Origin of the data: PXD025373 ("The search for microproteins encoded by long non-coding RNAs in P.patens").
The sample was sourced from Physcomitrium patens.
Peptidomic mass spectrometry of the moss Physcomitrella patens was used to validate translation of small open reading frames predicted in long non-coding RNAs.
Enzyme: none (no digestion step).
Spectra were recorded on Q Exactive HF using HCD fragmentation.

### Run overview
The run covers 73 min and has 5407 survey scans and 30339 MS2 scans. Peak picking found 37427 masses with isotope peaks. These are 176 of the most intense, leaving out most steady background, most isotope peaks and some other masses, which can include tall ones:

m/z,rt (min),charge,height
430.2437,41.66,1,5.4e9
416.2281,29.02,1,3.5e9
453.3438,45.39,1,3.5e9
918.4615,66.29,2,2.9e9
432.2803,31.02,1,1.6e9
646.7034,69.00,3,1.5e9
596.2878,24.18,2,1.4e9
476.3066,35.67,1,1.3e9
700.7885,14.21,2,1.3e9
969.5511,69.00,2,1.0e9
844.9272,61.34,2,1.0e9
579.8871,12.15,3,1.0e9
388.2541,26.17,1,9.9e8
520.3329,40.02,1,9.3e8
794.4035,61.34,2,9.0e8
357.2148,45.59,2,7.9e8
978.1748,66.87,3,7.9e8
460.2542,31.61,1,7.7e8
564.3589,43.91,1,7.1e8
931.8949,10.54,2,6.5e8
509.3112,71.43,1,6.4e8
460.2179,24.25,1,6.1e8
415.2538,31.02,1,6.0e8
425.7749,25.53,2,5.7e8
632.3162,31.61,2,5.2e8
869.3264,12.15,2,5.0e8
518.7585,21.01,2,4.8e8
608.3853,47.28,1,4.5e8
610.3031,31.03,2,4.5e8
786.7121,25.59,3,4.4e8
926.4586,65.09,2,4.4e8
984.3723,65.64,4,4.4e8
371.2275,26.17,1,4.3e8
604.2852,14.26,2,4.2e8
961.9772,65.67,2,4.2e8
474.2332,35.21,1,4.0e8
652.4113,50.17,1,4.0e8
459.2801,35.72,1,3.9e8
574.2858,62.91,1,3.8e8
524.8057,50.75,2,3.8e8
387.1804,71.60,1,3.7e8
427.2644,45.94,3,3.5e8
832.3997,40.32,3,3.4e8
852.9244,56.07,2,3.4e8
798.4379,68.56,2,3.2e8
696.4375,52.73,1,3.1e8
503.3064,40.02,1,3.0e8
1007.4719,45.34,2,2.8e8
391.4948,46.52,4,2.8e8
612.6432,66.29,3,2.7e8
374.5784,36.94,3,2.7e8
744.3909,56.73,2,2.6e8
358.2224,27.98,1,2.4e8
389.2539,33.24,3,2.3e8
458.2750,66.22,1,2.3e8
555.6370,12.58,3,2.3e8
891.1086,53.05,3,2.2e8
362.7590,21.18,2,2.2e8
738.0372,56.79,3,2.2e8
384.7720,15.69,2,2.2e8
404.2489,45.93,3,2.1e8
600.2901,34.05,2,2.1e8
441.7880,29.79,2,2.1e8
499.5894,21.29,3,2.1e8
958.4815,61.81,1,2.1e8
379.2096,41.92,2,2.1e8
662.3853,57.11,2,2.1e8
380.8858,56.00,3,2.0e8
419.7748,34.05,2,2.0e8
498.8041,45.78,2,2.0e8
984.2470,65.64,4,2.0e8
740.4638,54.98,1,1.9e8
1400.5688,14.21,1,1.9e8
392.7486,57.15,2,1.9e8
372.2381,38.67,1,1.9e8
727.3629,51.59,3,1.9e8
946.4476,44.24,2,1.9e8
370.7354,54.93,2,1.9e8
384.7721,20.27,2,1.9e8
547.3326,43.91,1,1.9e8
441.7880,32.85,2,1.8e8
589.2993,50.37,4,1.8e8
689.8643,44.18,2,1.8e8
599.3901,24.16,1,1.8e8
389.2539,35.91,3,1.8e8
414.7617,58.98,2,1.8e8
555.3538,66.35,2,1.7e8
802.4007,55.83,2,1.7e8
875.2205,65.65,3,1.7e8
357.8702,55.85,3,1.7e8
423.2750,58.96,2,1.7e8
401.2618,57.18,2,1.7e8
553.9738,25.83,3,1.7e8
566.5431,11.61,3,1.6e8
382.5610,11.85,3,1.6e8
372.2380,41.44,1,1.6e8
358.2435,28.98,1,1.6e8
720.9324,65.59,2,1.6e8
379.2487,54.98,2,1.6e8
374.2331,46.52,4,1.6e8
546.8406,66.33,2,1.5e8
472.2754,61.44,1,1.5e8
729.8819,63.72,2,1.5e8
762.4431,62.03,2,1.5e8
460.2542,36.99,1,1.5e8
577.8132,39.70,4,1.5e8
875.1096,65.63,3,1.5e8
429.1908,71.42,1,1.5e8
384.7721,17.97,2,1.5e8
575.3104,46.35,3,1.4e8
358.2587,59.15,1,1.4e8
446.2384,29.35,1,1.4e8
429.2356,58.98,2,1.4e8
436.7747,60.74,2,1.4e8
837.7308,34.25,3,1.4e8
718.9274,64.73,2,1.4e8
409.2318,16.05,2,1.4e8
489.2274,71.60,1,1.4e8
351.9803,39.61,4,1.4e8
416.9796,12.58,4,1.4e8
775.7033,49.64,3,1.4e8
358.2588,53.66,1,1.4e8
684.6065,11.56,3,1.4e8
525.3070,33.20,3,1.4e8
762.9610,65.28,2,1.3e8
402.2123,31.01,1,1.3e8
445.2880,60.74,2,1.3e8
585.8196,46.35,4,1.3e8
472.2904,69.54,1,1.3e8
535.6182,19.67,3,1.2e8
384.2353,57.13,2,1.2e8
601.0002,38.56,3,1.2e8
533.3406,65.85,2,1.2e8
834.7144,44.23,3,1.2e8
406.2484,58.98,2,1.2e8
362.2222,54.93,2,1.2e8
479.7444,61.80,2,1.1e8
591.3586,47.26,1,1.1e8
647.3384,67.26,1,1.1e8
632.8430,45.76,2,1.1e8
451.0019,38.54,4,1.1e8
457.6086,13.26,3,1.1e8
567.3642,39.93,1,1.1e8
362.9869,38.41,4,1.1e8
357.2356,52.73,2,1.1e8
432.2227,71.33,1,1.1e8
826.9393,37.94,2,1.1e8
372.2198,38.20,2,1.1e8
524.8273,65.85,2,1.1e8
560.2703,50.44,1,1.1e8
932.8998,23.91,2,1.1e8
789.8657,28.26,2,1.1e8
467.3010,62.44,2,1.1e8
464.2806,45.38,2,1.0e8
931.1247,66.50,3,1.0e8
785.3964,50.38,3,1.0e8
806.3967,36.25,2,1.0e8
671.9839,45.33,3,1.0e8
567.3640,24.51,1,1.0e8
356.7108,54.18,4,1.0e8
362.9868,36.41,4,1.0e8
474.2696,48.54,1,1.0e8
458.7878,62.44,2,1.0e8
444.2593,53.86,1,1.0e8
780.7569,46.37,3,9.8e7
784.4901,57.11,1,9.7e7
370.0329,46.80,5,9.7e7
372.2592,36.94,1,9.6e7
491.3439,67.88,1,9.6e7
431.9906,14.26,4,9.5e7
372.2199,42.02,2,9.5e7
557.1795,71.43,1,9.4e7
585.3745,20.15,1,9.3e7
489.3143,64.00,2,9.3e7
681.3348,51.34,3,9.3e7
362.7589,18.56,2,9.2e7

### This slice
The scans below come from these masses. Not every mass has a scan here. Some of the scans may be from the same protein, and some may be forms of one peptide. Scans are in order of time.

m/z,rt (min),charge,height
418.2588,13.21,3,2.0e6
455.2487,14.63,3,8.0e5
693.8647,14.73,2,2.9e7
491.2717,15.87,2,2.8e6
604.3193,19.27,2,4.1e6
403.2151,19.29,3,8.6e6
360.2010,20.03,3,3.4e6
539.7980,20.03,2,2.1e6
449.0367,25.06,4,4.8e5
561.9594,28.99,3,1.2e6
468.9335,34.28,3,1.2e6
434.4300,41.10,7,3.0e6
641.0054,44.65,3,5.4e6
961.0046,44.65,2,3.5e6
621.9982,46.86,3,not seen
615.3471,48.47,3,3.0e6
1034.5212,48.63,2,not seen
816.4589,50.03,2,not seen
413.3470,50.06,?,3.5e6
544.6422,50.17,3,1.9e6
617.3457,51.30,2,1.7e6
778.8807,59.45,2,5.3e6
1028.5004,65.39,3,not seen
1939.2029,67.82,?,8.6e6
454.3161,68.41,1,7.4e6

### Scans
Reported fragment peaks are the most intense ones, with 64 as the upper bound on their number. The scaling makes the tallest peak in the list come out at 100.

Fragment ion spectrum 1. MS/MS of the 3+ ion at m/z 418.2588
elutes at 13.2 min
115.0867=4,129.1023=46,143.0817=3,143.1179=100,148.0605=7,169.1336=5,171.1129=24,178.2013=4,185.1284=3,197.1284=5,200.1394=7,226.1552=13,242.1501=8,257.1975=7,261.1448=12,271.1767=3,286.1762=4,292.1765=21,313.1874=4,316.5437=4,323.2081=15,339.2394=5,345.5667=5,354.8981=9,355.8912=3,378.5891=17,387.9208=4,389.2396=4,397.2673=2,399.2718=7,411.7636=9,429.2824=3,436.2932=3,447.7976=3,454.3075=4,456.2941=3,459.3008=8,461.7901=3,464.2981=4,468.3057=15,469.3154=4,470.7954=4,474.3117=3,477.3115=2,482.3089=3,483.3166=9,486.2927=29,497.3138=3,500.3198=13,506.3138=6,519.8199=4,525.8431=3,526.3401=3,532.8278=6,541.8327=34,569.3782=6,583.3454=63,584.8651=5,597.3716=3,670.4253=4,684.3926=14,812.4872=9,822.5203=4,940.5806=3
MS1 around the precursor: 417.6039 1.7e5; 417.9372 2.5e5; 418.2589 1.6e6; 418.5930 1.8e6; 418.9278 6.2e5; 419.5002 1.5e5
Peak annotations: 148.0605 y1 +E; 261.1448 y2 +L; 389.2396 y3 +K; 486.2927 y4 +P; 583.3454 y5 +P; 292.1765 y5^2; 684.3926 y6 +T; 812.4872 y7 +K; 940.5806 y8 +K; 470.7954 y8^2; 506.3138 y9^2 +A; 541.8327 y10^2 +A; 171.1129 b2 +GL; 242.1501 b3 +A; 313.1874 b4 +A; 569.3782 b6 +KK; 670.4253 b7 +T; 461.7901 y8-18^2; 497.3138 y9-18^2; 532.8278 y10-18^2; 143.1179 a2; 115.0867 int AA-28; 143.0817 int AA; 185.1284 int LA; 200.1394 int AK; 226.1552 int PK; 257.1975 int KK; 271.1767 int AAK; 323.2081 int PPK; 339.2394 int PKL; 399.2718 int AAKK; 429.2824 int AKKT; 436.2932 int PPKL
Top candidate: GLAAKKTPPKLE
Probability: 0.99
Protein: Serine aminopeptidase S33 domain-containing protein (LOC112296038, A9U2A2)

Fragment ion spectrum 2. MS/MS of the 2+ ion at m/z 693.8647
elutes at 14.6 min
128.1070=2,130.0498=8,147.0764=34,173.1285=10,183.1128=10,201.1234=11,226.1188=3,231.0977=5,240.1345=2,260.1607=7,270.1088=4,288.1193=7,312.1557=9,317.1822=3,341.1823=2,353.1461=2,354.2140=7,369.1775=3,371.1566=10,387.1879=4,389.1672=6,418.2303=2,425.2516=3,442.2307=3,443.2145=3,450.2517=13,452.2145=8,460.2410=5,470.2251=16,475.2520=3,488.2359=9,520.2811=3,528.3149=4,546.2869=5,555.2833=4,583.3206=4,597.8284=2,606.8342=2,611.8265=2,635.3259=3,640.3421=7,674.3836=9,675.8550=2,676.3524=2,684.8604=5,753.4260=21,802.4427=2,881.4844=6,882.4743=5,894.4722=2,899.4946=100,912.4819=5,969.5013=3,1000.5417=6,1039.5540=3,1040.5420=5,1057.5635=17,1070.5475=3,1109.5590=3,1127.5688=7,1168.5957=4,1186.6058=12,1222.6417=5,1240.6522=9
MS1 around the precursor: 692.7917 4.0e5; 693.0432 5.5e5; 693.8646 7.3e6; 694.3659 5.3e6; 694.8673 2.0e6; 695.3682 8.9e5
Peak annotations: 147.0764 y1 +Q; 260.1607 y2 +L; 317.1822 y3 +G; 418.2303 y4 +T; 475.2520 y5 +G; 546.2869 y6 +A; 674.3836 y7 +K; 802.4427 y8 +Q; 899.4946 y9 +P; 450.2517 y9^2; 1000.5417 y10 +T; 1057.5635 y11 +G; 1186.6058 y12 +E; 201.1234 b2 +VT; 387.1879 b4 +EG; 488.2359 b5 +T; 912.4819 b9; 969.5013 b10 +G; 1070.5475 b11 +T; 1127.5688 b12 +G; 1240.6522 b13 +L; 130.0498 y1-17; 881.4844 y9-18; 882.4743 y9-17; 1039.5540 y11-18; 1040.5420 y11-17; 520.2811 y11-18^2; 1168.5957 y12-18; 635.3259 y13-18^2; 183.1128 b2-18; 312.1557 b3-18; 369.1775 b4-18; 470.2251 b5-18; 894.4722 b9-18; 1109.5590 b12-18; 555.2833 b12-18^2; 1222.6417 b13-18; 611.8265 b13-18^2; 173.1285 a2; 460.2410 a5; 684.8604 parent-18^2; 226.1188 int PQ; 231.0977 int TE; 270.1088 int TEG-18; 288.1193 int TEG; 354.2140 int PQK; 389.1672 int TEGT; 425.2516 int PQKA; 583.3206 int PQKAGT
Top candidate: VTEGTPQKAGTGLQ
Probability: 0.99
Protein: Photosystem II 5 kDa protein, chloroplastic (LOC112282660, A0A2K1KHW2)

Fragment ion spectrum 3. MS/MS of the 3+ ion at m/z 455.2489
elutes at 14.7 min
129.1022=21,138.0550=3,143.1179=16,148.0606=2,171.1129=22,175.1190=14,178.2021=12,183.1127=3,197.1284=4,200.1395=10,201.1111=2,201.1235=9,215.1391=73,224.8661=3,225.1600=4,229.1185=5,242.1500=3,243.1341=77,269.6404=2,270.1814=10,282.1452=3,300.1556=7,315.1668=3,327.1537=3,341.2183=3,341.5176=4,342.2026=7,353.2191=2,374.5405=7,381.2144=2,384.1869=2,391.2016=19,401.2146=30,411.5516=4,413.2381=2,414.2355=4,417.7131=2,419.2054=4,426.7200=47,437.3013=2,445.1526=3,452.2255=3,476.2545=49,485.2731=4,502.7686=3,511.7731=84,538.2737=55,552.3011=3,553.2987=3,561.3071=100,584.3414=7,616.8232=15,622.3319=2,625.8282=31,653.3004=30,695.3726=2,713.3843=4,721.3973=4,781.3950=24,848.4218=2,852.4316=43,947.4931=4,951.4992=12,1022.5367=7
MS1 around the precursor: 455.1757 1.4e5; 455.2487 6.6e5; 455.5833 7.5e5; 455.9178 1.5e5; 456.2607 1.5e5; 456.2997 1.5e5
Peak annotations: 175.1190 y1 +R; 401.2146 y3 +PE; 201.1111 y3^2; 538.2737 y4 +H; 269.6404 y4^2; 653.3004 y5 +D; 327.1537 y5^2; 781.3950 y6 +K; 391.2016 y6^2; 852.4316 y7 +A; 426.7200 y7^2; 951.4992 y8 +V; 476.2545 y8^2; 1022.5367 y9 +A; 511.7731 y9^2; 341.5176 y9^3; 561.3071 y10^2 +V; 374.5405 y10^3; 625.8282 y11^2 +E; 243.1341 b2 +LE; 342.2026 b3 +V; 413.2381 b4 +A; 384.1869 y3-17; 417.7131 y7-18^2; 502.7686 y9-18^2; 552.3011 y10-18^2; 616.8232 y11-18^2; 215.1391 a2; 143.1179 int VA-28; 171.1129 int VA; 200.1395 int AK; 201.1235 int EV-28; 229.1185 int EV; 242.1500 int AVA; 270.1814 int VAV; 282.1452 int EVA-18; 300.1556 int EVA; 315.1668 int AKD; 341.2183 int VAVA; 414.2355 int VAKD; 452.2255 int AKDH
Top candidate: LEVAVAKDHPER
Probability: 0.99
Protein: Uncharacterized protein (LOC112287634, A0A2K1JZF7)

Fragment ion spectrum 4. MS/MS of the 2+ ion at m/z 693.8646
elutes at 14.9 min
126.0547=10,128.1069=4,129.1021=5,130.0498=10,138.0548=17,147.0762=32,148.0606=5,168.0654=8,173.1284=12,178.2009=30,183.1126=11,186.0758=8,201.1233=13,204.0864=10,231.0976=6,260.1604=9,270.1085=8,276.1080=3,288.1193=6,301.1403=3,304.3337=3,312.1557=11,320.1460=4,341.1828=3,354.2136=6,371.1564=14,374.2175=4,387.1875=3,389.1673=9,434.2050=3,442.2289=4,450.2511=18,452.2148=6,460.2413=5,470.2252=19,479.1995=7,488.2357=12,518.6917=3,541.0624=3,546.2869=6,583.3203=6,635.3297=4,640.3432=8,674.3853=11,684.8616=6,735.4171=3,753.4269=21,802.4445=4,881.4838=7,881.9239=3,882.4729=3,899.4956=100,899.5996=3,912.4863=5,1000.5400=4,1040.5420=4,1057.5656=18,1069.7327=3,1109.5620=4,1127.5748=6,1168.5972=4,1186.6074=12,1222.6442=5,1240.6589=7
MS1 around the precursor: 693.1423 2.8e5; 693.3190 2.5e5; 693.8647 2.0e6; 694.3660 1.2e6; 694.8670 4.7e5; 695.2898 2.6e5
The same precursor as scan 2 and at about the same time. Recurring here: that scan's y6, y7, y8, y9, y9^2, y10, y11 and y12.
Peak annotations: 147.0762 y1 +Q; 260.1604 y2 +L; 546.2869 y6; 674.3853 y7 +K; 802.4445 y8 +Q; 899.4956 y9 +P; 450.2511 y9^2; 1000.5400 y10 +T; 1057.5656 y11 +G; 1186.6074 y12 +E; 201.1233 b2 +VT; 387.1875 b4 +EG; 488.2357 b5 +T; 912.4863 b9; 1127.5748 b12 +GTG; 1240.6589 b13 +L; 130.0498 y1-17; 881.4838 y9-18; 882.4729 y9-17; 1040.5420 y11-17; 1168.5972 y12-18; 635.3297 y13-18^2; 183.1126 b2-18; 312.1557 b3-18; 470.2252 b5-18; 1109.5620 b12-18; 1222.6442 b13-18; 173.1284 a2; 460.2413 a5; 684.8616 parent-18^2; 231.0976 int TE; 270.1085 int TEG-18; 288.1193 int TEG; 354.2136 int PQK; 389.1673 int TEGT; 583.3203 int PQKAGT
Top candidate: VTEGTPQKAGTGLQ
Probability: 0.99
Protein: Photosystem II 5 kDa protein, chloroplastic (LOC112282660, A0A2K1KHW2)

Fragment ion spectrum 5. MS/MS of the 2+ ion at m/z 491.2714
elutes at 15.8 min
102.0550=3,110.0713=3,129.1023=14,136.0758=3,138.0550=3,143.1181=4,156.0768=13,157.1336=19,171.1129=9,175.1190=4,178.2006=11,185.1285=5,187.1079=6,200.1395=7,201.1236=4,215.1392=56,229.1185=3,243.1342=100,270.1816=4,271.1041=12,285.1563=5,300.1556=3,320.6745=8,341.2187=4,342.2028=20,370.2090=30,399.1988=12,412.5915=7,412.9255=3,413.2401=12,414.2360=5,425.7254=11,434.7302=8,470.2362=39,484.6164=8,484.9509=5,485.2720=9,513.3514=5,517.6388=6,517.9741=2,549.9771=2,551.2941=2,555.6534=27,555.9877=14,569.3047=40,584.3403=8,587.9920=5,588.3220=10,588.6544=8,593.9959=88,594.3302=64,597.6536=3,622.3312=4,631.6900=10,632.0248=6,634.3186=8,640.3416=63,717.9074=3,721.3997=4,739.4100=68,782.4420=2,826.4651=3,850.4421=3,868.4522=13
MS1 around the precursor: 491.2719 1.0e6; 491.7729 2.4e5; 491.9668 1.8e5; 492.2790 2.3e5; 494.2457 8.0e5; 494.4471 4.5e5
Relative to scan 3, this peptide measures about 382.20 Da lighter. Shared peaks include that scan's b2, b3 and b4. Moved by the same mass: that scan's y4 to 156.0768 (y1 here), y5 to 271.1041 (y2 here), y6 to 399.1988 (y3 here), y7 to 470.2362 (y4 here), y8 to 569.3047 (y5 here).
Peak annotations: 156.0768 y1 +H; 271.1041 y2 +D; 399.1988 y3 +K; 470.2362 y4 +A; 569.3047 y5 +V; 285.1563 y5^2; 640.3416 y6 +A; 320.6745 y6^2; 739.4100 y7 +V; 370.2090 y7^2; 868.4522 y8 +E; 434.7302 y8^2; 243.1342 b2 +LE; 342.2028 b3 +V; 413.2401 b4 +A; 826.4651 b8; 551.2941 y5-18; 622.3312 y6-18; 721.3997 y7-18; 850.4421 y8-18; 425.7254 y8-18^2; 215.1392 a2; 143.1181 int VA-28; 171.1129 int VA; 200.1395 int AK; 201.1236 int EV-28; 229.1185 int EV; 270.1816 int VAV; 300.1556 int EVA; 341.2187 int VAVA; 414.2360 int VAKD; 102.0550 imm E; 110.0713 imm H
Top candidate: LEVAVAKDH
Probability: 0.99
Protein: Uncharacterized protein (LOC112287634, A0A2K1JZF7)

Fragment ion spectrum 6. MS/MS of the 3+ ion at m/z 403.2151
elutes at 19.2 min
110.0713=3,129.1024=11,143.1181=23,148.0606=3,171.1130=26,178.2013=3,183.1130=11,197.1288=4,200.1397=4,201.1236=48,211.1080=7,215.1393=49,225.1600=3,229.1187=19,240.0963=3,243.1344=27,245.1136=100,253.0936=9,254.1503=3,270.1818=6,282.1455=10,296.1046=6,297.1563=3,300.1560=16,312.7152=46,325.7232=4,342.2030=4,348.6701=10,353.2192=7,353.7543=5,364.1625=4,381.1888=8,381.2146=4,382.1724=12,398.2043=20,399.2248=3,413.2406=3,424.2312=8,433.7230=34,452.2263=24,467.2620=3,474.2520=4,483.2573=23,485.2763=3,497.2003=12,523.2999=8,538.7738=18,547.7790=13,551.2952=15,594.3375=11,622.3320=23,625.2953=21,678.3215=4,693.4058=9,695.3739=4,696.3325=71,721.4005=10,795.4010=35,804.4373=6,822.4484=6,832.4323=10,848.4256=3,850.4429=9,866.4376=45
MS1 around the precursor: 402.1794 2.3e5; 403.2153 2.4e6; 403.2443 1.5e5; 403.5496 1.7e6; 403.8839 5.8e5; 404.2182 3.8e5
Compared with scan 3, the neutral mass is about 156.10 Da lighter. Shared peaks include scan 3's b2, b3 and b4. Moved by the same mass: scan 3's y3 to 245.1136 (y2 here), y4 to 382.1724 (y3 here), y5 to 497.2003 (y4 here), y6 to 625.2953 (y5 here), y7 to 696.3325 (y6 here).
Peak annotations: 148.0606 y1 +E; 245.1136 y2 +P; 382.1724 y3 +H; 497.2003 y4 +D; 625.2953 y5 +K; 696.3325 y6 +A; 348.6701 y6^2; 795.4010 y7 +V; 398.2043 y7^2; 866.4376 y8 +A; 433.7230 y8^2; 483.2573 y9^2 +V; 547.7790 y10^2 +E; 243.1344 b2 +LE; 342.2030 b3 +V; 413.2406 b4 +A; 364.1625 y3-18; 240.0963 y4-18^2; 678.3215 y6-18; 848.4256 y8-18; 474.2520 y9-18^2; 538.7738 y10-18^2; 215.1393 a2; 143.1181 int VA-28; 171.1130 int VA; 200.1397 int AK; 201.1236 int EV-28; 211.1080 int EV-18; 229.1187 int EV; 253.0936 int DH; 270.1818 int VAV; 282.1455 int EVA-18; 300.1560 int EVA; 381.1888 int KDH; 399.2248 int EVAV; 452.2263 int AKDH; 110.0713 imm H
Top candidate: LEVAVAKDHPE
Probability: 0.99
Protein: Uncharacterized protein (LOC112287634, A0A2K1JZF7)

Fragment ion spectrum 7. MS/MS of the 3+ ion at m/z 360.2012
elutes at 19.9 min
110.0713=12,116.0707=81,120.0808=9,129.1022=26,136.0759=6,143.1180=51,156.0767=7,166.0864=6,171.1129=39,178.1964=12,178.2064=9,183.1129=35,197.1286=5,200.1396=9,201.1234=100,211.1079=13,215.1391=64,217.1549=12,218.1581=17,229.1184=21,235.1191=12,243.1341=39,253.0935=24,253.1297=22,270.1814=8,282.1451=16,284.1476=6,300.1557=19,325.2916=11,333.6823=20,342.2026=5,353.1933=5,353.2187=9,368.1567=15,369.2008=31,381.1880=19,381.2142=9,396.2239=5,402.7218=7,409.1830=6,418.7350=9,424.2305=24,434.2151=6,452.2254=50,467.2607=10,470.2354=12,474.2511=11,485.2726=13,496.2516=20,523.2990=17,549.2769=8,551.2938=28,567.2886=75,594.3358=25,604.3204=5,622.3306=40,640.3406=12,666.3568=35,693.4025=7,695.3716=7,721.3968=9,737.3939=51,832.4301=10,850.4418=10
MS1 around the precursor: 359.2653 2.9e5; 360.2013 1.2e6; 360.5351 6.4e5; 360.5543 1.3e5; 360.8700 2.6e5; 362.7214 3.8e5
Against scan 5, the neutral mass is about 97.05 Da heavier. The peaks in common include that scan's b2 and b3. Moved by the same mass: scan 5's y1 to 253.1297 (y2 here), y2 to 368.1567 (y3 here), y3 to 496.2516 (y4 here), y4 to 567.2886 (y5 here), y5 to 666.3568 (y6 here).
Peak annotations: 116.0707 y1 +P; 253.1297 y2 +H; 368.1567 y3 +D; 496.2516 y4 +K; 567.2886 y5 +A; 284.1476 y5^2; 666.3568 y6 +V; 333.6823 y6^2; 737.3939 y7 +A; 369.2008 y7^2; 418.7350 y8^2 +V; 243.1341 b2 +LE; 342.2026 b3 +V; 235.1191 y2-18; 549.2769 y5-18; 474.2511 y9-18^2; 215.1391 a2; 270.1814 int VAV; 282.1451 int EVA-18; 300.1557 int EVA; 381.1880 int KDH; 452.2254 int AKDH; 110.0713 imm H
Top candidate: LEVAVAKDHP
Probability: 0.99
Protein: Uncharacterized protein (LOC112287634, A0A2K1JZF7)

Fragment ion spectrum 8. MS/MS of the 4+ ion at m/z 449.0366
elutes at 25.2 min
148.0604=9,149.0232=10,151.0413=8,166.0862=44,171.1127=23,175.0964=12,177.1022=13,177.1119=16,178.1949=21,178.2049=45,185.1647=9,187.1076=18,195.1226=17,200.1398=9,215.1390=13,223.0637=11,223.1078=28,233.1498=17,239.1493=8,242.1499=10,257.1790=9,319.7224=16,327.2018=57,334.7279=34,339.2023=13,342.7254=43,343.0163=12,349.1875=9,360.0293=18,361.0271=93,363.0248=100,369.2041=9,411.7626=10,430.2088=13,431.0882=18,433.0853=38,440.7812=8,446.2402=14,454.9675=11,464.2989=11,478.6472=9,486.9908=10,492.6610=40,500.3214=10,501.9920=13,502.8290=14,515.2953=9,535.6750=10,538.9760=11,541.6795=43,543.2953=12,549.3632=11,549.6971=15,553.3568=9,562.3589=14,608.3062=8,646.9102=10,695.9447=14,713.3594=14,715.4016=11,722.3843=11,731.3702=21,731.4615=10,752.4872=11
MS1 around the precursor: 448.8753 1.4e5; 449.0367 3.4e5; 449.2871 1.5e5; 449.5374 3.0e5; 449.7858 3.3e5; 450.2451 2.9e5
Compared with scan 1, the neutral mass is about 540.36 Da heavier. The peaks in common include that scan's b2 and b3. Shifted by that mass, divided by the ion's charge: that scan's y5^2 to 562.3589 (y10^2 here).
Peak annotations: 233.1498 y2 +LT; 562.3589 y10^2; 541.6795 y15^3; 171.1127 b2 +GL; 242.1499 b3 +A; 553.3568 b11^2; 731.4615 b14^2 +EKV; 215.1390 y2-18; 327.2018 b7-17^2
Top candidate: GLAAKKTPPKLEKVVLT
Probability: 0.90
Protein: Serine aminopeptidase S33 domain-containing protein (LOC112296038, A9U2A2)

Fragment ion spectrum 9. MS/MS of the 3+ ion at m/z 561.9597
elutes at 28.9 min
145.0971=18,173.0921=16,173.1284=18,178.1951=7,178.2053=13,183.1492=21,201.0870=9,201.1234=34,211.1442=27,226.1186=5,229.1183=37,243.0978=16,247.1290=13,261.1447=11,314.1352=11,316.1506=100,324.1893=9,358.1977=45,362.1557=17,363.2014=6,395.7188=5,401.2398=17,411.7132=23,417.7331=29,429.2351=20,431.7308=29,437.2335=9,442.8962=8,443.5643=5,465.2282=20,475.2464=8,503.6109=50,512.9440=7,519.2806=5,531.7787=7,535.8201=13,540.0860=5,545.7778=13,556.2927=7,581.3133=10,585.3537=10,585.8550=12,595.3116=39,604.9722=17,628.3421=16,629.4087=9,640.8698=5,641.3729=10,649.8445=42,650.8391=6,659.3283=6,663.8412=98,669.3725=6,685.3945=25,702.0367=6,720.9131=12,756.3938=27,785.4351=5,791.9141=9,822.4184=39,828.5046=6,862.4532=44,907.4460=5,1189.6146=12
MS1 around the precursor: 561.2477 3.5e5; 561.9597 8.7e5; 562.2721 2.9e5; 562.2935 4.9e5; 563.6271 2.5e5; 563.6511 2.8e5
Peak annotations: 261.1447 y2 +LE; 358.1977 y3 +P; 822.4184 y7; 411.7132 y7^2; 756.3938 y13^2; 791.9141 y14^2 +A; 173.0921 b2 +TA; 628.3421 b6; 363.2014 b7^2 +P; 862.4532 b8 +H; 431.7308 b8^2; 545.7778 b10^2 +PM; 1189.6146 b11 +V; 595.3116 b11^2; 663.8412 b12^2 +H; 226.1186 b3-18; 145.0971 a2; 465.2282 int HPMV
Top candidate: TAAERVPHPMVHPLE
Probability: 0.99
Protein: Serine aminopeptidase S33 domain-containing protein (LOC112296038, A9U2A2)

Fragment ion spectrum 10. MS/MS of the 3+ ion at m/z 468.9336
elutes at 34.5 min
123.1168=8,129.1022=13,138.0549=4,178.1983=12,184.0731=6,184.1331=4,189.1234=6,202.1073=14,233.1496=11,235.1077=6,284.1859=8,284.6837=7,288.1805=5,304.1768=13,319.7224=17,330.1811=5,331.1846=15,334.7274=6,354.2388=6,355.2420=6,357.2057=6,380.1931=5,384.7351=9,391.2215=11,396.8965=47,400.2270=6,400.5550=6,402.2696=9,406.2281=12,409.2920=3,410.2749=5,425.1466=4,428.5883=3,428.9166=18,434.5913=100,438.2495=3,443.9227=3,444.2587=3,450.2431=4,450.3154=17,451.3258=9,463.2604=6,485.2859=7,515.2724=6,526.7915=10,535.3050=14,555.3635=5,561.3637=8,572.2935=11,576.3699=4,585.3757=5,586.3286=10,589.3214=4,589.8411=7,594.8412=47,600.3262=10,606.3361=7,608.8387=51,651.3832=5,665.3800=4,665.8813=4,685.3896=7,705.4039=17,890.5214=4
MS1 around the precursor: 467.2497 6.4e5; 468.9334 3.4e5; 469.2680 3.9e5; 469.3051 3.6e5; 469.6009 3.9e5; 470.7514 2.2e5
Peak annotations: 189.1234 y2 +LG; 606.3361 y5 +RNF; 705.4039 y6 +V; 890.5214 y8 +GK; 304.1768 b2 +RF; 515.2724 b4 +PN; 572.2935 b5 +G; 535.3050 b9^2; 608.8387 b10^2 +F; 665.3800 b11^2 +L; 526.7915 b9-17^2; 600.3262 b10-17^2; 463.2604 parent-17^3; 665.8813 b11^2 iso1
Top candidate: RFPNGKVRNFLG
Probability: 0.99
Protein: Uncharacterized protein (LOC112287634, A0A2K1JZF7)

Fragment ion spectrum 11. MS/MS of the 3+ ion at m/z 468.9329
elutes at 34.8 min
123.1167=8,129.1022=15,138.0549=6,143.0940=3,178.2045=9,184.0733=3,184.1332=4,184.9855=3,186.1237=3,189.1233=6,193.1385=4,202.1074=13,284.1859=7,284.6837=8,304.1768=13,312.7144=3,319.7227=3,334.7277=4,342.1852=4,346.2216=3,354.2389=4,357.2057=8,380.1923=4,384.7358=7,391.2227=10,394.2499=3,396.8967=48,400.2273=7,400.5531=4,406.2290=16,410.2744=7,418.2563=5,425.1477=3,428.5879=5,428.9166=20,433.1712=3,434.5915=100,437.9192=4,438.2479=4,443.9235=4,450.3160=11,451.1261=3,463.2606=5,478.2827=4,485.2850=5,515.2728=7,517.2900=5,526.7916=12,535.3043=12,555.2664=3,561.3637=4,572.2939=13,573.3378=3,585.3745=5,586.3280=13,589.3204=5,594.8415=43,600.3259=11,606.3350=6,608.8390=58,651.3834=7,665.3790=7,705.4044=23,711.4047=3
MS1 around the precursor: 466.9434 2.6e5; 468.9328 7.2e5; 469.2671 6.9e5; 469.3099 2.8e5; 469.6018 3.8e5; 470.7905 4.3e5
The same precursor as scan 10 and at about the same time. The peaks in common include scan 10's b4, b5, b9^2, b10^2, b11^2, y2, y5 and y6.
Peak annotations: 189.1233 y2 +LG; 606.3350 y5 +RNF; 705.4044 y6 +V; 304.1768 b2 +RF; 515.2728 b4 +PN; 572.2939 b5 +G; 478.2827 b8^2 +KVR; 535.3043 b9^2 +N; 608.8390 b10^2 +F; 665.3790 b11^2 +L; 555.2664 b5-17; 342.1852 b6-17^2; 391.2227 b7-18^2; 526.7916 b9-17^2; 600.3259 b10-17^2; 463.2606 parent-17^3; 517.2900 int VRNF
Top candidate: RFPNGKVRNFLG
Probability: 0.99
Protein: Uncharacterized protein (LOC112287634, A0A2K1JZF7)

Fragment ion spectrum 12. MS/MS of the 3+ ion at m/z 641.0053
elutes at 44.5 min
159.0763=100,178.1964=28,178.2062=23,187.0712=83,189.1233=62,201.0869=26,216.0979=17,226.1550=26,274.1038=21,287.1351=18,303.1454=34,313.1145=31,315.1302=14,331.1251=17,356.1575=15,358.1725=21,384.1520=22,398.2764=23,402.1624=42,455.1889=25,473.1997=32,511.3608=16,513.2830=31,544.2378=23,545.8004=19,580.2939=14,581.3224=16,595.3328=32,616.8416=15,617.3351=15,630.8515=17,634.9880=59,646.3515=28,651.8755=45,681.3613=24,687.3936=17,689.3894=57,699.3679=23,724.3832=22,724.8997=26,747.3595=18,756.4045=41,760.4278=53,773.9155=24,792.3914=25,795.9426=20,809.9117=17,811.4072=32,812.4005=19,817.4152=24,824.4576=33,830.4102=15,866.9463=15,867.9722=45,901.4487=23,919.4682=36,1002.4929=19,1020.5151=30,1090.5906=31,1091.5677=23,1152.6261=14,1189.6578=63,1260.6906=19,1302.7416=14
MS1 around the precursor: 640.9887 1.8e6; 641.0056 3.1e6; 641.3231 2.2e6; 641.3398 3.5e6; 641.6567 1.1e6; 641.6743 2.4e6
Peak annotations: 189.1233 y2 +LG; 1152.6261 y12; 689.3894 y14^2 +PK; 760.4278 y16^2 +AA; 795.9426 y17^2 +A; 824.4576 y18^2 +G; 867.9722 y19^2 +S; 187.0712 b2 +DA; 274.1038 b3 +S; 331.1251 b4 +G; 402.1624 b5 +A; 473.1997 b6 +A; 544.2378 b7 +A; 817.4152 b18^2; 866.9463 b19^2 +V; 313.1145 b4-18; 384.1520 b5-18; 455.1889 b6-18; 159.0763 a2; 216.0979 int ASG; 226.1550 int PK; 287.1351 int ASGA; 398.2764 int KVAV
Top candidate: DASGAAAPKSGSSTFKVAVLG
Probability: 0.90
Protein: malate dehydrogenase (PHYPA_018230, A0A2K1JH02)

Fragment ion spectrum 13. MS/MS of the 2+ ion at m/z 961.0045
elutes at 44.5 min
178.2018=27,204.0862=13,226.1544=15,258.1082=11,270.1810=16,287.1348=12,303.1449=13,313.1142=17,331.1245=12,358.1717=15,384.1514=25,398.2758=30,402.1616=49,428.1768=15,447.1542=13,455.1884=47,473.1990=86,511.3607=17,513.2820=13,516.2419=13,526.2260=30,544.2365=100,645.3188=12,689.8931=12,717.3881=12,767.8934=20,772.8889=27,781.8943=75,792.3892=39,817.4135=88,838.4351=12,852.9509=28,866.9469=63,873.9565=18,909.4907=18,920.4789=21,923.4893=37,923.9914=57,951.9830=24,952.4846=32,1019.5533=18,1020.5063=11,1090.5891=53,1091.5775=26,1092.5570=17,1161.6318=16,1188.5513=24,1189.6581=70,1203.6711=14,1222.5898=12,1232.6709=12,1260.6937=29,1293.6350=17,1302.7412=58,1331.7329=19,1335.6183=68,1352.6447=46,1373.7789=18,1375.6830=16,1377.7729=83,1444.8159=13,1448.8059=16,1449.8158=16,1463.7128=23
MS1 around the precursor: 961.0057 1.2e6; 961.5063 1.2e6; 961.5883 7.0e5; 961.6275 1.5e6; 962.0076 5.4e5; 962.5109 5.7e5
Same neutral mass as scan 12, at another charge and at about the same time. The peaks in common include scan 12's b4, b5, b6, b7, b18^2 and b19^2.
Peak annotations: 1377.7729 y14; 1448.8059 y15 +A; 331.1245 b4; 402.1616 b5 +A; 473.1990 b6 +A; 544.2365 b7 +A; 1188.5513 b14; 1335.6183 b15 +F; 1463.7128 b16 +K; 781.8943 b17^2 +V; 817.4135 b18^2 +A; 866.9469 b19^2 +V; 923.4893 b20^2 +L; 270.1810 y3-18; 313.1142 b4-18; 384.1514 b5-18; 455.1884 b6-18; 526.2260 b7-18; 772.8889 b17-18^2; 516.2419 a7; 952.4846 parent-17^2; 226.1544 int PK; 287.1348 int ASGA; 398.2758 int KVAV; 923.9914 b20^2 iso1; 1449.8158 y15 iso1
Top candidate: DASGAAAPKSGSSTFKVAVLG
Probability: 0.99
Protein: malate dehydrogenase (PHYPA_018230, A0A2K1JH02)

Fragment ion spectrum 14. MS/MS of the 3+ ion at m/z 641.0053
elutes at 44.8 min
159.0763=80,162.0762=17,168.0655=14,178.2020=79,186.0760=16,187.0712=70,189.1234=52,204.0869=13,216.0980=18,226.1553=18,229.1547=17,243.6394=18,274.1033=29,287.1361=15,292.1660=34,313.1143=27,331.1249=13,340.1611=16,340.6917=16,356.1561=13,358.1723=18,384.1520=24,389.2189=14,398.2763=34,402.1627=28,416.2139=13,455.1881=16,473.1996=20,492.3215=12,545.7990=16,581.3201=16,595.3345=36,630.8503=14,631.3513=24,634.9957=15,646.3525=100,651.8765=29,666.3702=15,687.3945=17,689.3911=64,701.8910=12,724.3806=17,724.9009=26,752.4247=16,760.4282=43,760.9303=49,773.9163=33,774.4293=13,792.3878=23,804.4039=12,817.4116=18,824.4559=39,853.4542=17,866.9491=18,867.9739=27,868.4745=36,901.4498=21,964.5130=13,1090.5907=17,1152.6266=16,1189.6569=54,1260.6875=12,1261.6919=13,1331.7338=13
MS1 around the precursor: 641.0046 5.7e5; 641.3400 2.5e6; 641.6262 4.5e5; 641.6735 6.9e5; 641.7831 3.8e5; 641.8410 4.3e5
The same precursor as scan 12 and at about the same time. Recurring here: that scan's b18^2, b19^2, y2, y12, y14^2, y16^2, y18^2 and y19^2.
Peak annotations: 189.1234 y2 +LG; 1152.6266 y12; 689.3911 y14^2 +PK; 760.4282 y16^2 +AA; 824.4559 y18^2 +GA; 867.9739 y19^2 +S; 187.0712 b2 +DA; 274.1033 b3 +S; 331.1249 b4 +G; 402.1627 b5 +A; 473.1996 b6 +A; 817.4116 b18^2; 866.9491 b19^2 +V; 313.1143 b4-18; 384.1520 b5-18; 455.1881 b6-18; 159.0763 a2; 216.0980 int ASG; 287.1361 int ASGA; 398.2763 int KVAV; 760.9303 y16^2 iso1; 868.4745 y19^2 iso1
Top candidate: DASGAAAPKSGSSTFKVAVLG
Probability: 0.90
Protein: malate dehydrogenase (PHYPA_018230, A0A2K1JH02)

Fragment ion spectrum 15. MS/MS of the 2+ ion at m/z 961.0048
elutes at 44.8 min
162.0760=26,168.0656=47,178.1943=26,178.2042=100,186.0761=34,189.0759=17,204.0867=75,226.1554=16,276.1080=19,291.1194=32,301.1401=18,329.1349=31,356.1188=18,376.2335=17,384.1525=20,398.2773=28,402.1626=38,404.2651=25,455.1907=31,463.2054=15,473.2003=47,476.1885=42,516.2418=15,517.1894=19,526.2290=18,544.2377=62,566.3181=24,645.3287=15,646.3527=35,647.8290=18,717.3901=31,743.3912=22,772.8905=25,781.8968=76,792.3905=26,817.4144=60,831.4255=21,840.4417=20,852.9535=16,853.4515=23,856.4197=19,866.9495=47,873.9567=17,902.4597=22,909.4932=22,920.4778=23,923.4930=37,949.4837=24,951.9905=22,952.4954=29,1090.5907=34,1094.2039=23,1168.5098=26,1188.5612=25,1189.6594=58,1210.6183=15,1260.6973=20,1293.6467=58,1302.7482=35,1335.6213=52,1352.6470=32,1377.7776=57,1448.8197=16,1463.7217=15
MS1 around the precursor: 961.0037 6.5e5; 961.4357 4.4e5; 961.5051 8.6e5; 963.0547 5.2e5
Same precursor as scan 13 and at about the same time. Recurring here: scan 13's b15, b16, b17^2, b18^2, b19^2, b20^2, y14 and y15.
Peak annotations: 1377.7776 y14; 1448.8197 y15 +A; 402.1626 b5; 473.2003 b6 +A; 544.2377 b7 +A; 856.4197 b10 +PKS; 1188.5612 b14; 1335.6213 b15 +F; 1463.7217 b16 +K; 781.8968 b17^2 +V; 817.4144 b18^2 +A; 866.9495 b19^2 +V; 923.4930 b20^2 +L; 384.1525 b5-18; 455.1907 b6-18; 526.2290 b7-18; 772.8905 b17-18^2; 516.2418 a7; 952.4954 parent-17^2; 398.2773 int KVAV
Top candidate: DASGAAAPKSGSSTFKVAVLG
Probability: 0.99
Protein: malate dehydrogenase (PHYPA_018230, A0A2K1JH02)

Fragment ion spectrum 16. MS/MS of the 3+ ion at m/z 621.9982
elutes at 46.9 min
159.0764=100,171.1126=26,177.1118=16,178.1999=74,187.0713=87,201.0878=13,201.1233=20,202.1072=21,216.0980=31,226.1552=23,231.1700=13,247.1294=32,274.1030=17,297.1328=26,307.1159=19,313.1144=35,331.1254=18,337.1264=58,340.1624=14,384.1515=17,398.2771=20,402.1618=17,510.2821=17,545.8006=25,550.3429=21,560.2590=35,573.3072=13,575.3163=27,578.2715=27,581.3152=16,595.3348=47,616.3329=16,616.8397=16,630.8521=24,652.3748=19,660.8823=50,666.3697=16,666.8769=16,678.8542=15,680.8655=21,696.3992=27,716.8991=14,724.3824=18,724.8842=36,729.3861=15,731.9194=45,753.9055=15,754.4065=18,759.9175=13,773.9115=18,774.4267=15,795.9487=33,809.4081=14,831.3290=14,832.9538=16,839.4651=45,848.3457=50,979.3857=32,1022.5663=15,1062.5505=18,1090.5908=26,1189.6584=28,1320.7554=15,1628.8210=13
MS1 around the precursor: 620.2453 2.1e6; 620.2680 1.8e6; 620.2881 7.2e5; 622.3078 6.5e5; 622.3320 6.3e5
Compared with scan 12, the neutral mass is about 57.02 Da lighter. The peaks in common include scan 12's b2, b3, b4 and b5. Moved by the same mass, divided by the ion's charge: that scan's y14^2 to 660.8823 (y13^2 here), y16^2 to 731.9194 (y15^2 here), y18^2 to 795.9487 (y17^2 here), y19^2 to 839.4651 (y18^2 here).
Peak annotations: 231.1700 y2 +VL; 1320.7554 y13; 660.8823 y13^2; 696.3992 y14^2 +A; 731.9194 y15^2 +A; 795.9487 y17^2 +GA; 839.4651 y18^2 +S; 187.0713 b2 +DA; 274.1030 b3 +S; 331.1254 b4 +G; 402.1618 b5 +A; 652.3748 y13-17^2; 313.1144 b4-18; 384.1515 b5-18; 159.0764 a2; 216.0980 int ASG; 398.2771 int KVAV
Top candidate: DASGAAAPKSGSSTFKVAVL
Probability: 0.90
Protein: malate dehydrogenase (PHYPA_018230, A0A2K1JH02)

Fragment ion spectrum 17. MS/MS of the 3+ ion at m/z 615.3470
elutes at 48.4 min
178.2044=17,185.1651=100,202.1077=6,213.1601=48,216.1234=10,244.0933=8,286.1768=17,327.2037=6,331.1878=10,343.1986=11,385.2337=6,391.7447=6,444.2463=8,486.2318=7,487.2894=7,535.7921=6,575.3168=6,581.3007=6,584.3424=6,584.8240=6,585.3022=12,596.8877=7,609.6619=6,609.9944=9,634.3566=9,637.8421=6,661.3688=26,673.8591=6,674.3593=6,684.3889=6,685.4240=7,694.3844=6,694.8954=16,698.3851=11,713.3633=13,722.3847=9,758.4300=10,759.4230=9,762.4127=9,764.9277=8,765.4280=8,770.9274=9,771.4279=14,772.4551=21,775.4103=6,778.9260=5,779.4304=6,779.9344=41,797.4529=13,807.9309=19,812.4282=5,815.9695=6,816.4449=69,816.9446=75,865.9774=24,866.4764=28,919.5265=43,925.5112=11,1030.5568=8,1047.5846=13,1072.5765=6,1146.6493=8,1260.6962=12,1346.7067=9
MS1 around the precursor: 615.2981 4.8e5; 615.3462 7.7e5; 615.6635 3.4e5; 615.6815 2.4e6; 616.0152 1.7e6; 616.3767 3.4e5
Peak annotations: 286.1768 y3 +PLG; 343.1986 y4 +G; 444.2463 y5 +T; 685.4240 y7 +KL; 772.4551 y8 +S; 919.5265 y9 +F; 1047.5846 y10 +Q; 1146.6493 y11 +V; 1260.6962 y12 +N; 694.8954 y13^2 +K; 759.4230 y14^2 +E; 816.4449 y15^2 +N; 865.9774 y16^2 +V; 213.1601 b2 +IV; 327.2037 b3 +N; 584.3424 b5 +EK; 698.3851 b6 +N; 797.4529 b7 +V; 925.5112 b8 +Q; 1072.5765 b9 +F; 779.9344 b14^2; 1030.5568 y10-17; 807.9309 y15-17^2; 770.9274 b14-18^2; 771.4279 b14-17^2; 185.1651 a2; 244.0933 int NE; 486.2318 int NEKN; 816.9446 y15^2 iso1; 866.4764 y16^2 iso1
Top candidate: IVNEKNVQFSKLTGPLG
Probability: 0.99
Protein: Serine aminopeptidase S33 domain-containing protein (LOC112296038, A9U2A2)

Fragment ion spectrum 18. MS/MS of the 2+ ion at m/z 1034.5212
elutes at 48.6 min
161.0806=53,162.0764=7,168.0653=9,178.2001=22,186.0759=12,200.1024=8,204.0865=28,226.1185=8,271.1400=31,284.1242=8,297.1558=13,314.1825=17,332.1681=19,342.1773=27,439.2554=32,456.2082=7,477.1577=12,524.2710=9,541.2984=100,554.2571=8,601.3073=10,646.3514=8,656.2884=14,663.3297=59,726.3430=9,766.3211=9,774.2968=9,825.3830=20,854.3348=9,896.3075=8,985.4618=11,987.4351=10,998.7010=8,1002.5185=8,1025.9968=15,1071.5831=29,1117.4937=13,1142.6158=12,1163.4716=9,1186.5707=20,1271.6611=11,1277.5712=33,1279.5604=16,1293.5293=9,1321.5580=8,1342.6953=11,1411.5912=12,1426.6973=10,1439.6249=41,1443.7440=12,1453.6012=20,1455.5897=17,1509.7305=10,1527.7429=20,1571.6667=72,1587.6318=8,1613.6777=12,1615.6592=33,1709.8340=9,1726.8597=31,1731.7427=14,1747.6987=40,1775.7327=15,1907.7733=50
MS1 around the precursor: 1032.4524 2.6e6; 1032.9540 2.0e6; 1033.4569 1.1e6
Peak annotations: 541.2984 y5; 1071.5831 y10; 1142.6158 y11 +A; 1271.6611 y12 +E; 1342.6953 y13 +A; 1443.7440 y14 +T; 1726.8597 y17 +PDA; 200.1024 b3 +AAG; 271.1400 b4 +A; 342.1773 b5 +A; 554.2571 b7 +PD; 726.3430 b9 +AT; 1426.6973 b16; 1527.7429 b17 +T; 524.2710 y5-17; 1709.8340 y17-17; 1509.7305 b17-18; 314.1825 a5; 284.1242 int APD; 297.1558 int GAAP; 456.2082 int PDATA
Top candidate: AAGAAPDATAEAPKGFTPPTLN
Probability: 0.99
Protein: Photosystem I reaction center subunit II, chloroplastic (LOC112293225, A9REG3)

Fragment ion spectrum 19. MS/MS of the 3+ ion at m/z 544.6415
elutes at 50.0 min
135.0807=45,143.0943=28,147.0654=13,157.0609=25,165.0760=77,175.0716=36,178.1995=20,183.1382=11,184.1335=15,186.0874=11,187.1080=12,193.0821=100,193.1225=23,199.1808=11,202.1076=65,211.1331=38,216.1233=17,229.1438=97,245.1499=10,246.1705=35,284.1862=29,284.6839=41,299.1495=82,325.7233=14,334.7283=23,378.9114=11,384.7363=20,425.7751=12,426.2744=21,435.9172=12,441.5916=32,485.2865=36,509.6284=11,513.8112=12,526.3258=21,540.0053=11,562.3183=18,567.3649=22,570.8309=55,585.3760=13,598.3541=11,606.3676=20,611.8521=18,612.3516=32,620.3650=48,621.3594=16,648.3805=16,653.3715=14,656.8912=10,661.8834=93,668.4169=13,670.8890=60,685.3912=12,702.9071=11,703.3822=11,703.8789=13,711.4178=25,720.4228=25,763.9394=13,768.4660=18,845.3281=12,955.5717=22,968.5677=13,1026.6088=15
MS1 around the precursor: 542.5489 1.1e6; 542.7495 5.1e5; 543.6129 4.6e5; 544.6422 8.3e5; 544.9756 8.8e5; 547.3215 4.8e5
Peak annotations: 193.0821 y2 +SS; 955.5717 b8; 1026.6088 b9 +A; 513.8112 b9^2; 570.8309 b10^2 +N; 620.3650 b11^2 +V; 670.8890 b12^2 +T; 720.4228 b13^2 +V; 763.9394 b14^2 +S; 175.0716 y2-18; 562.3183 b10-17^2; 611.8521 b11-17^2; 661.8834 b12-18^2; 711.4178 b13-18^2
Top candidate: LPRVKDFVANVTVSS
Probability: 0.99
Protein: Serine aminopeptidase S33 domain-containing protein (LOC112296038, A9U2A2)

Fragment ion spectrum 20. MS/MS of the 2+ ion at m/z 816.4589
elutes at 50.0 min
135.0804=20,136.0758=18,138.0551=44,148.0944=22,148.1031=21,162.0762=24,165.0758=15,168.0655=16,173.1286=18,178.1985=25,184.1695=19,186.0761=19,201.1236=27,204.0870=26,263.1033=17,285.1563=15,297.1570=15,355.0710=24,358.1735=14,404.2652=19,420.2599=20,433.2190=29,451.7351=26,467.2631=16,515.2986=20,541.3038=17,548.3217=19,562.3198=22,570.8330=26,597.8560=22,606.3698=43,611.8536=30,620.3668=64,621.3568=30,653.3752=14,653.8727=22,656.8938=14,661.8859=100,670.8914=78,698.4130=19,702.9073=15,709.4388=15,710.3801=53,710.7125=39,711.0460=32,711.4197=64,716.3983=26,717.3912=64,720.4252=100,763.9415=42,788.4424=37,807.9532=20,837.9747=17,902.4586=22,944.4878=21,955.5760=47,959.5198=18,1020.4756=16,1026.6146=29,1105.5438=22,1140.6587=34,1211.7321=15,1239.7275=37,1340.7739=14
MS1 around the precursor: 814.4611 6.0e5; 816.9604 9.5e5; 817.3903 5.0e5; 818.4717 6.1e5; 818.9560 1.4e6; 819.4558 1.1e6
The same neutral mass as scan 19, in a different charge state and at about the same time. Recurring here: scan 19's b8, b9, b10^2, b11^2, b12^2, b13^2 and b14^2.
Peak annotations: 709.4388 b6; 955.5760 b8 +FV; 1026.6146 b9 +A; 1140.6587 b10 +N; 570.8330 b10^2; 1239.7275 b11 +V; 620.3668 b11^2; 1340.7739 b12 +T; 670.8914 b12^2; 720.4252 b13^2 +V; 763.9415 b14^2 +S; 562.3198 b10-17^2; 611.8536 b11-17^2; 661.8859 b12-18^2; 711.4197 b13-18^2; 1211.7321 a11; 807.9532 parent-17^2; 285.1563 int VAN
Top candidate: LPRVKDFVANVTVSS
Probability: 0.99
Protein: Serine aminopeptidase S33 domain-containing protein (LOC112296038, A9U2A2)

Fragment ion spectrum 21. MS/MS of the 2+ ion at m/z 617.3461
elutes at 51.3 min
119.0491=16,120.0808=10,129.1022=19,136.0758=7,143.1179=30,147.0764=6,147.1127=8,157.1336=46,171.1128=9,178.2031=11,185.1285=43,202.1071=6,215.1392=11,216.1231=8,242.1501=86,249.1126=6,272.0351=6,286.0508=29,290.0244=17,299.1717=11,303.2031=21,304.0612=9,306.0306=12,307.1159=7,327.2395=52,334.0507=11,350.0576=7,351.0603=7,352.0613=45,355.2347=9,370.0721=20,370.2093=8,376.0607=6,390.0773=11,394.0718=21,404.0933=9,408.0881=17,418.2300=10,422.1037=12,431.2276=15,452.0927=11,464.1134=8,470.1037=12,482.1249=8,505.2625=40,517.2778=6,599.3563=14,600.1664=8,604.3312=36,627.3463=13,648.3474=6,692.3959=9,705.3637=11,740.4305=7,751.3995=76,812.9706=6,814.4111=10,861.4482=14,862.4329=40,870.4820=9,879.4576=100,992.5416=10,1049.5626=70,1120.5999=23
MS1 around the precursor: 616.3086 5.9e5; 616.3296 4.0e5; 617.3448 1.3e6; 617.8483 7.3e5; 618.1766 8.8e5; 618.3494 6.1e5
Peak annotations: 147.1127 y1 +K; 303.2031 y3 +GV; 418.2300 y4 +D; 505.2625 y5 +S; 604.3312 y6 +V; 751.3995 y7 +F; 879.4576 y8 +Q; 992.5416 y9 +I; 1049.5626 y10 +G; 1120.5999 y11 +A; 185.1285 b2 +LA; 242.1501 b3 +G; 355.2347 b4 +I; 129.1022 y1-18; 861.4482 y8-18; 862.4329 y8-17; 431.2276 y8-18^2; 157.1336 a2; 327.2395 a4; 143.1179 int GI-28; 171.1128 int GI; 299.1717 int GIQ; 370.2093 int AGIQ; 120.0808 imm F
Top candidate: LAGIQFVSDGVK
Probability: 0.99
Protein: Uncharacterized protein (LOC112287634, A0A2K1JZF7)

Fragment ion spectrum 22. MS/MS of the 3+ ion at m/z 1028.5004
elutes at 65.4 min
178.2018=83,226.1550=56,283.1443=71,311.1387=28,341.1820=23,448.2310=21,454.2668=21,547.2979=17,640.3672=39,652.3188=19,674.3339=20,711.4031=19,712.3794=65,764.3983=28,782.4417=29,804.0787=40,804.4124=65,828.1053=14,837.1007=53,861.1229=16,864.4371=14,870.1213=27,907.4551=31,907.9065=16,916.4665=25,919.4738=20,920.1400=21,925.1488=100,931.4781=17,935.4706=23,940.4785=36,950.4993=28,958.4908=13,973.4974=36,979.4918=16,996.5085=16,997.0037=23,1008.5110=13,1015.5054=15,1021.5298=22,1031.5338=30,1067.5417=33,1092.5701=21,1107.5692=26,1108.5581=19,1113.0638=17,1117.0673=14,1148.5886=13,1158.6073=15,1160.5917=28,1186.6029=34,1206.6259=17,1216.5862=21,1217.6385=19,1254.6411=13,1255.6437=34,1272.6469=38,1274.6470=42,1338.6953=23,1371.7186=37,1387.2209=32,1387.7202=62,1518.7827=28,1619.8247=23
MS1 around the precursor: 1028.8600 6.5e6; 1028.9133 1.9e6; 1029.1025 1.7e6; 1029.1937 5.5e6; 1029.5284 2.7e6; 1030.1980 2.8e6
Peak annotations: none
Top candidate: no reliable match

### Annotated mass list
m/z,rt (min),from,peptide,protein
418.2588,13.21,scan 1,GLAAKKTPPKLE,Serine aminopeptidase S33 domain-containing protein (A9U2A2)
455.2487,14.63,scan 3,LEVAVAKDHPER,Uncharacterized protein (A0A2K1JZF7)
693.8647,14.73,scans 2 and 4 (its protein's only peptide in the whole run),VTEGTPQKAGTGLQ,"Photosystem II 5 kDa protein, chloroplastic (A0A2K1KHW2) (rests on one peptide)"
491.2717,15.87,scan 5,LEVAVAKDH,Uncharacterized protein (A0A2K1JZF7)
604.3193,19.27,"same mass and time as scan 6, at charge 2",LEVAVAKDHPE,Uncharacterized protein (A0A2K1JZF7)
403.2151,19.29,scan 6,LEVAVAKDHPE,Uncharacterized protein (A0A2K1JZF7)
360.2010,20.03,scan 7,LEVAVAKDHP,Uncharacterized protein (A0A2K1JZF7)
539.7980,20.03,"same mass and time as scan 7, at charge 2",LEVAVAKDHP,Uncharacterized protein (A0A2K1JZF7)
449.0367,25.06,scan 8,GLAAKKTPPKLEKVVLT,Serine aminopeptidase S33 domain-containing protein (A9U2A2)
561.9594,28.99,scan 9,TAAERVPHPMVHPLE,Serine aminopeptidase S33 domain-containing protein (A9U2A2)
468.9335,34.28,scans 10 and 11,RFPNGKVRNFLG,Uncharacterized protein (A0A2K1JZF7)
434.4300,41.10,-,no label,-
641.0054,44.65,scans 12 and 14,DASGAAAPKSGSSTFKVAVLG,malate dehydrogenase (A0A2K1JH02)
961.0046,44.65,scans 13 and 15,DASGAAAPKSGSSTFKVAVLG,malate dehydrogenase (A0A2K1JH02)
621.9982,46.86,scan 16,DASGAAAPKSGSSTFKVAVL,malate dehydrogenase (A0A2K1JH02)
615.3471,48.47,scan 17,IVNEKNVQFSKLTGPLG,Serine aminopeptidase S33 domain-containing protein (A9U2A2)
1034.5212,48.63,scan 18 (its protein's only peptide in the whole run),AAGAAPDATAEAPKGFTPPTLN,"Photosystem I reaction center subunit II, chloroplastic (A9REG3) (rests on one peptide)"
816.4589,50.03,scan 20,LPRVKDFVANVTVSS,Serine aminopeptidase S33 domain-containing protein (A9U2A2)
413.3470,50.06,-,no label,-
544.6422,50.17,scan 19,LPRVKDFVANVTVSS,Serine aminopeptidase S33 domain-containing protein (A9U2A2)
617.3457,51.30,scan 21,LAGIQFVSDGVK,Uncharacterized protein (A0A2K1JZF7)
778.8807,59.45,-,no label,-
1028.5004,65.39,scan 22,no label,-
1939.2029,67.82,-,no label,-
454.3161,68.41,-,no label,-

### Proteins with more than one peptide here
- Scans 1, 8, 9, 17, 19 and 20: 5 peptides of Serine aminopeptidase S33 domain-containing protein (LOC112296038, A9U2A2). These scans cover residues 67-83, 304-320, 401-415 and 455-469 of its 469 residues.
- Scans 3, 5, 6, 7, 10, 11 and 21: 6 peptides of Uncharacterized protein (LOC112287634, A0A2K1JZF7). These scans cover residues 99-110, 147-158 and 412-423 of its 426 residues.
- Scans 12, 13, 14, 15 and 16: 2 peptides of malate dehydrogenase (PHYPA_018230, A0A2K1JH02). These scans cover residues 82-102 of its 414 residues.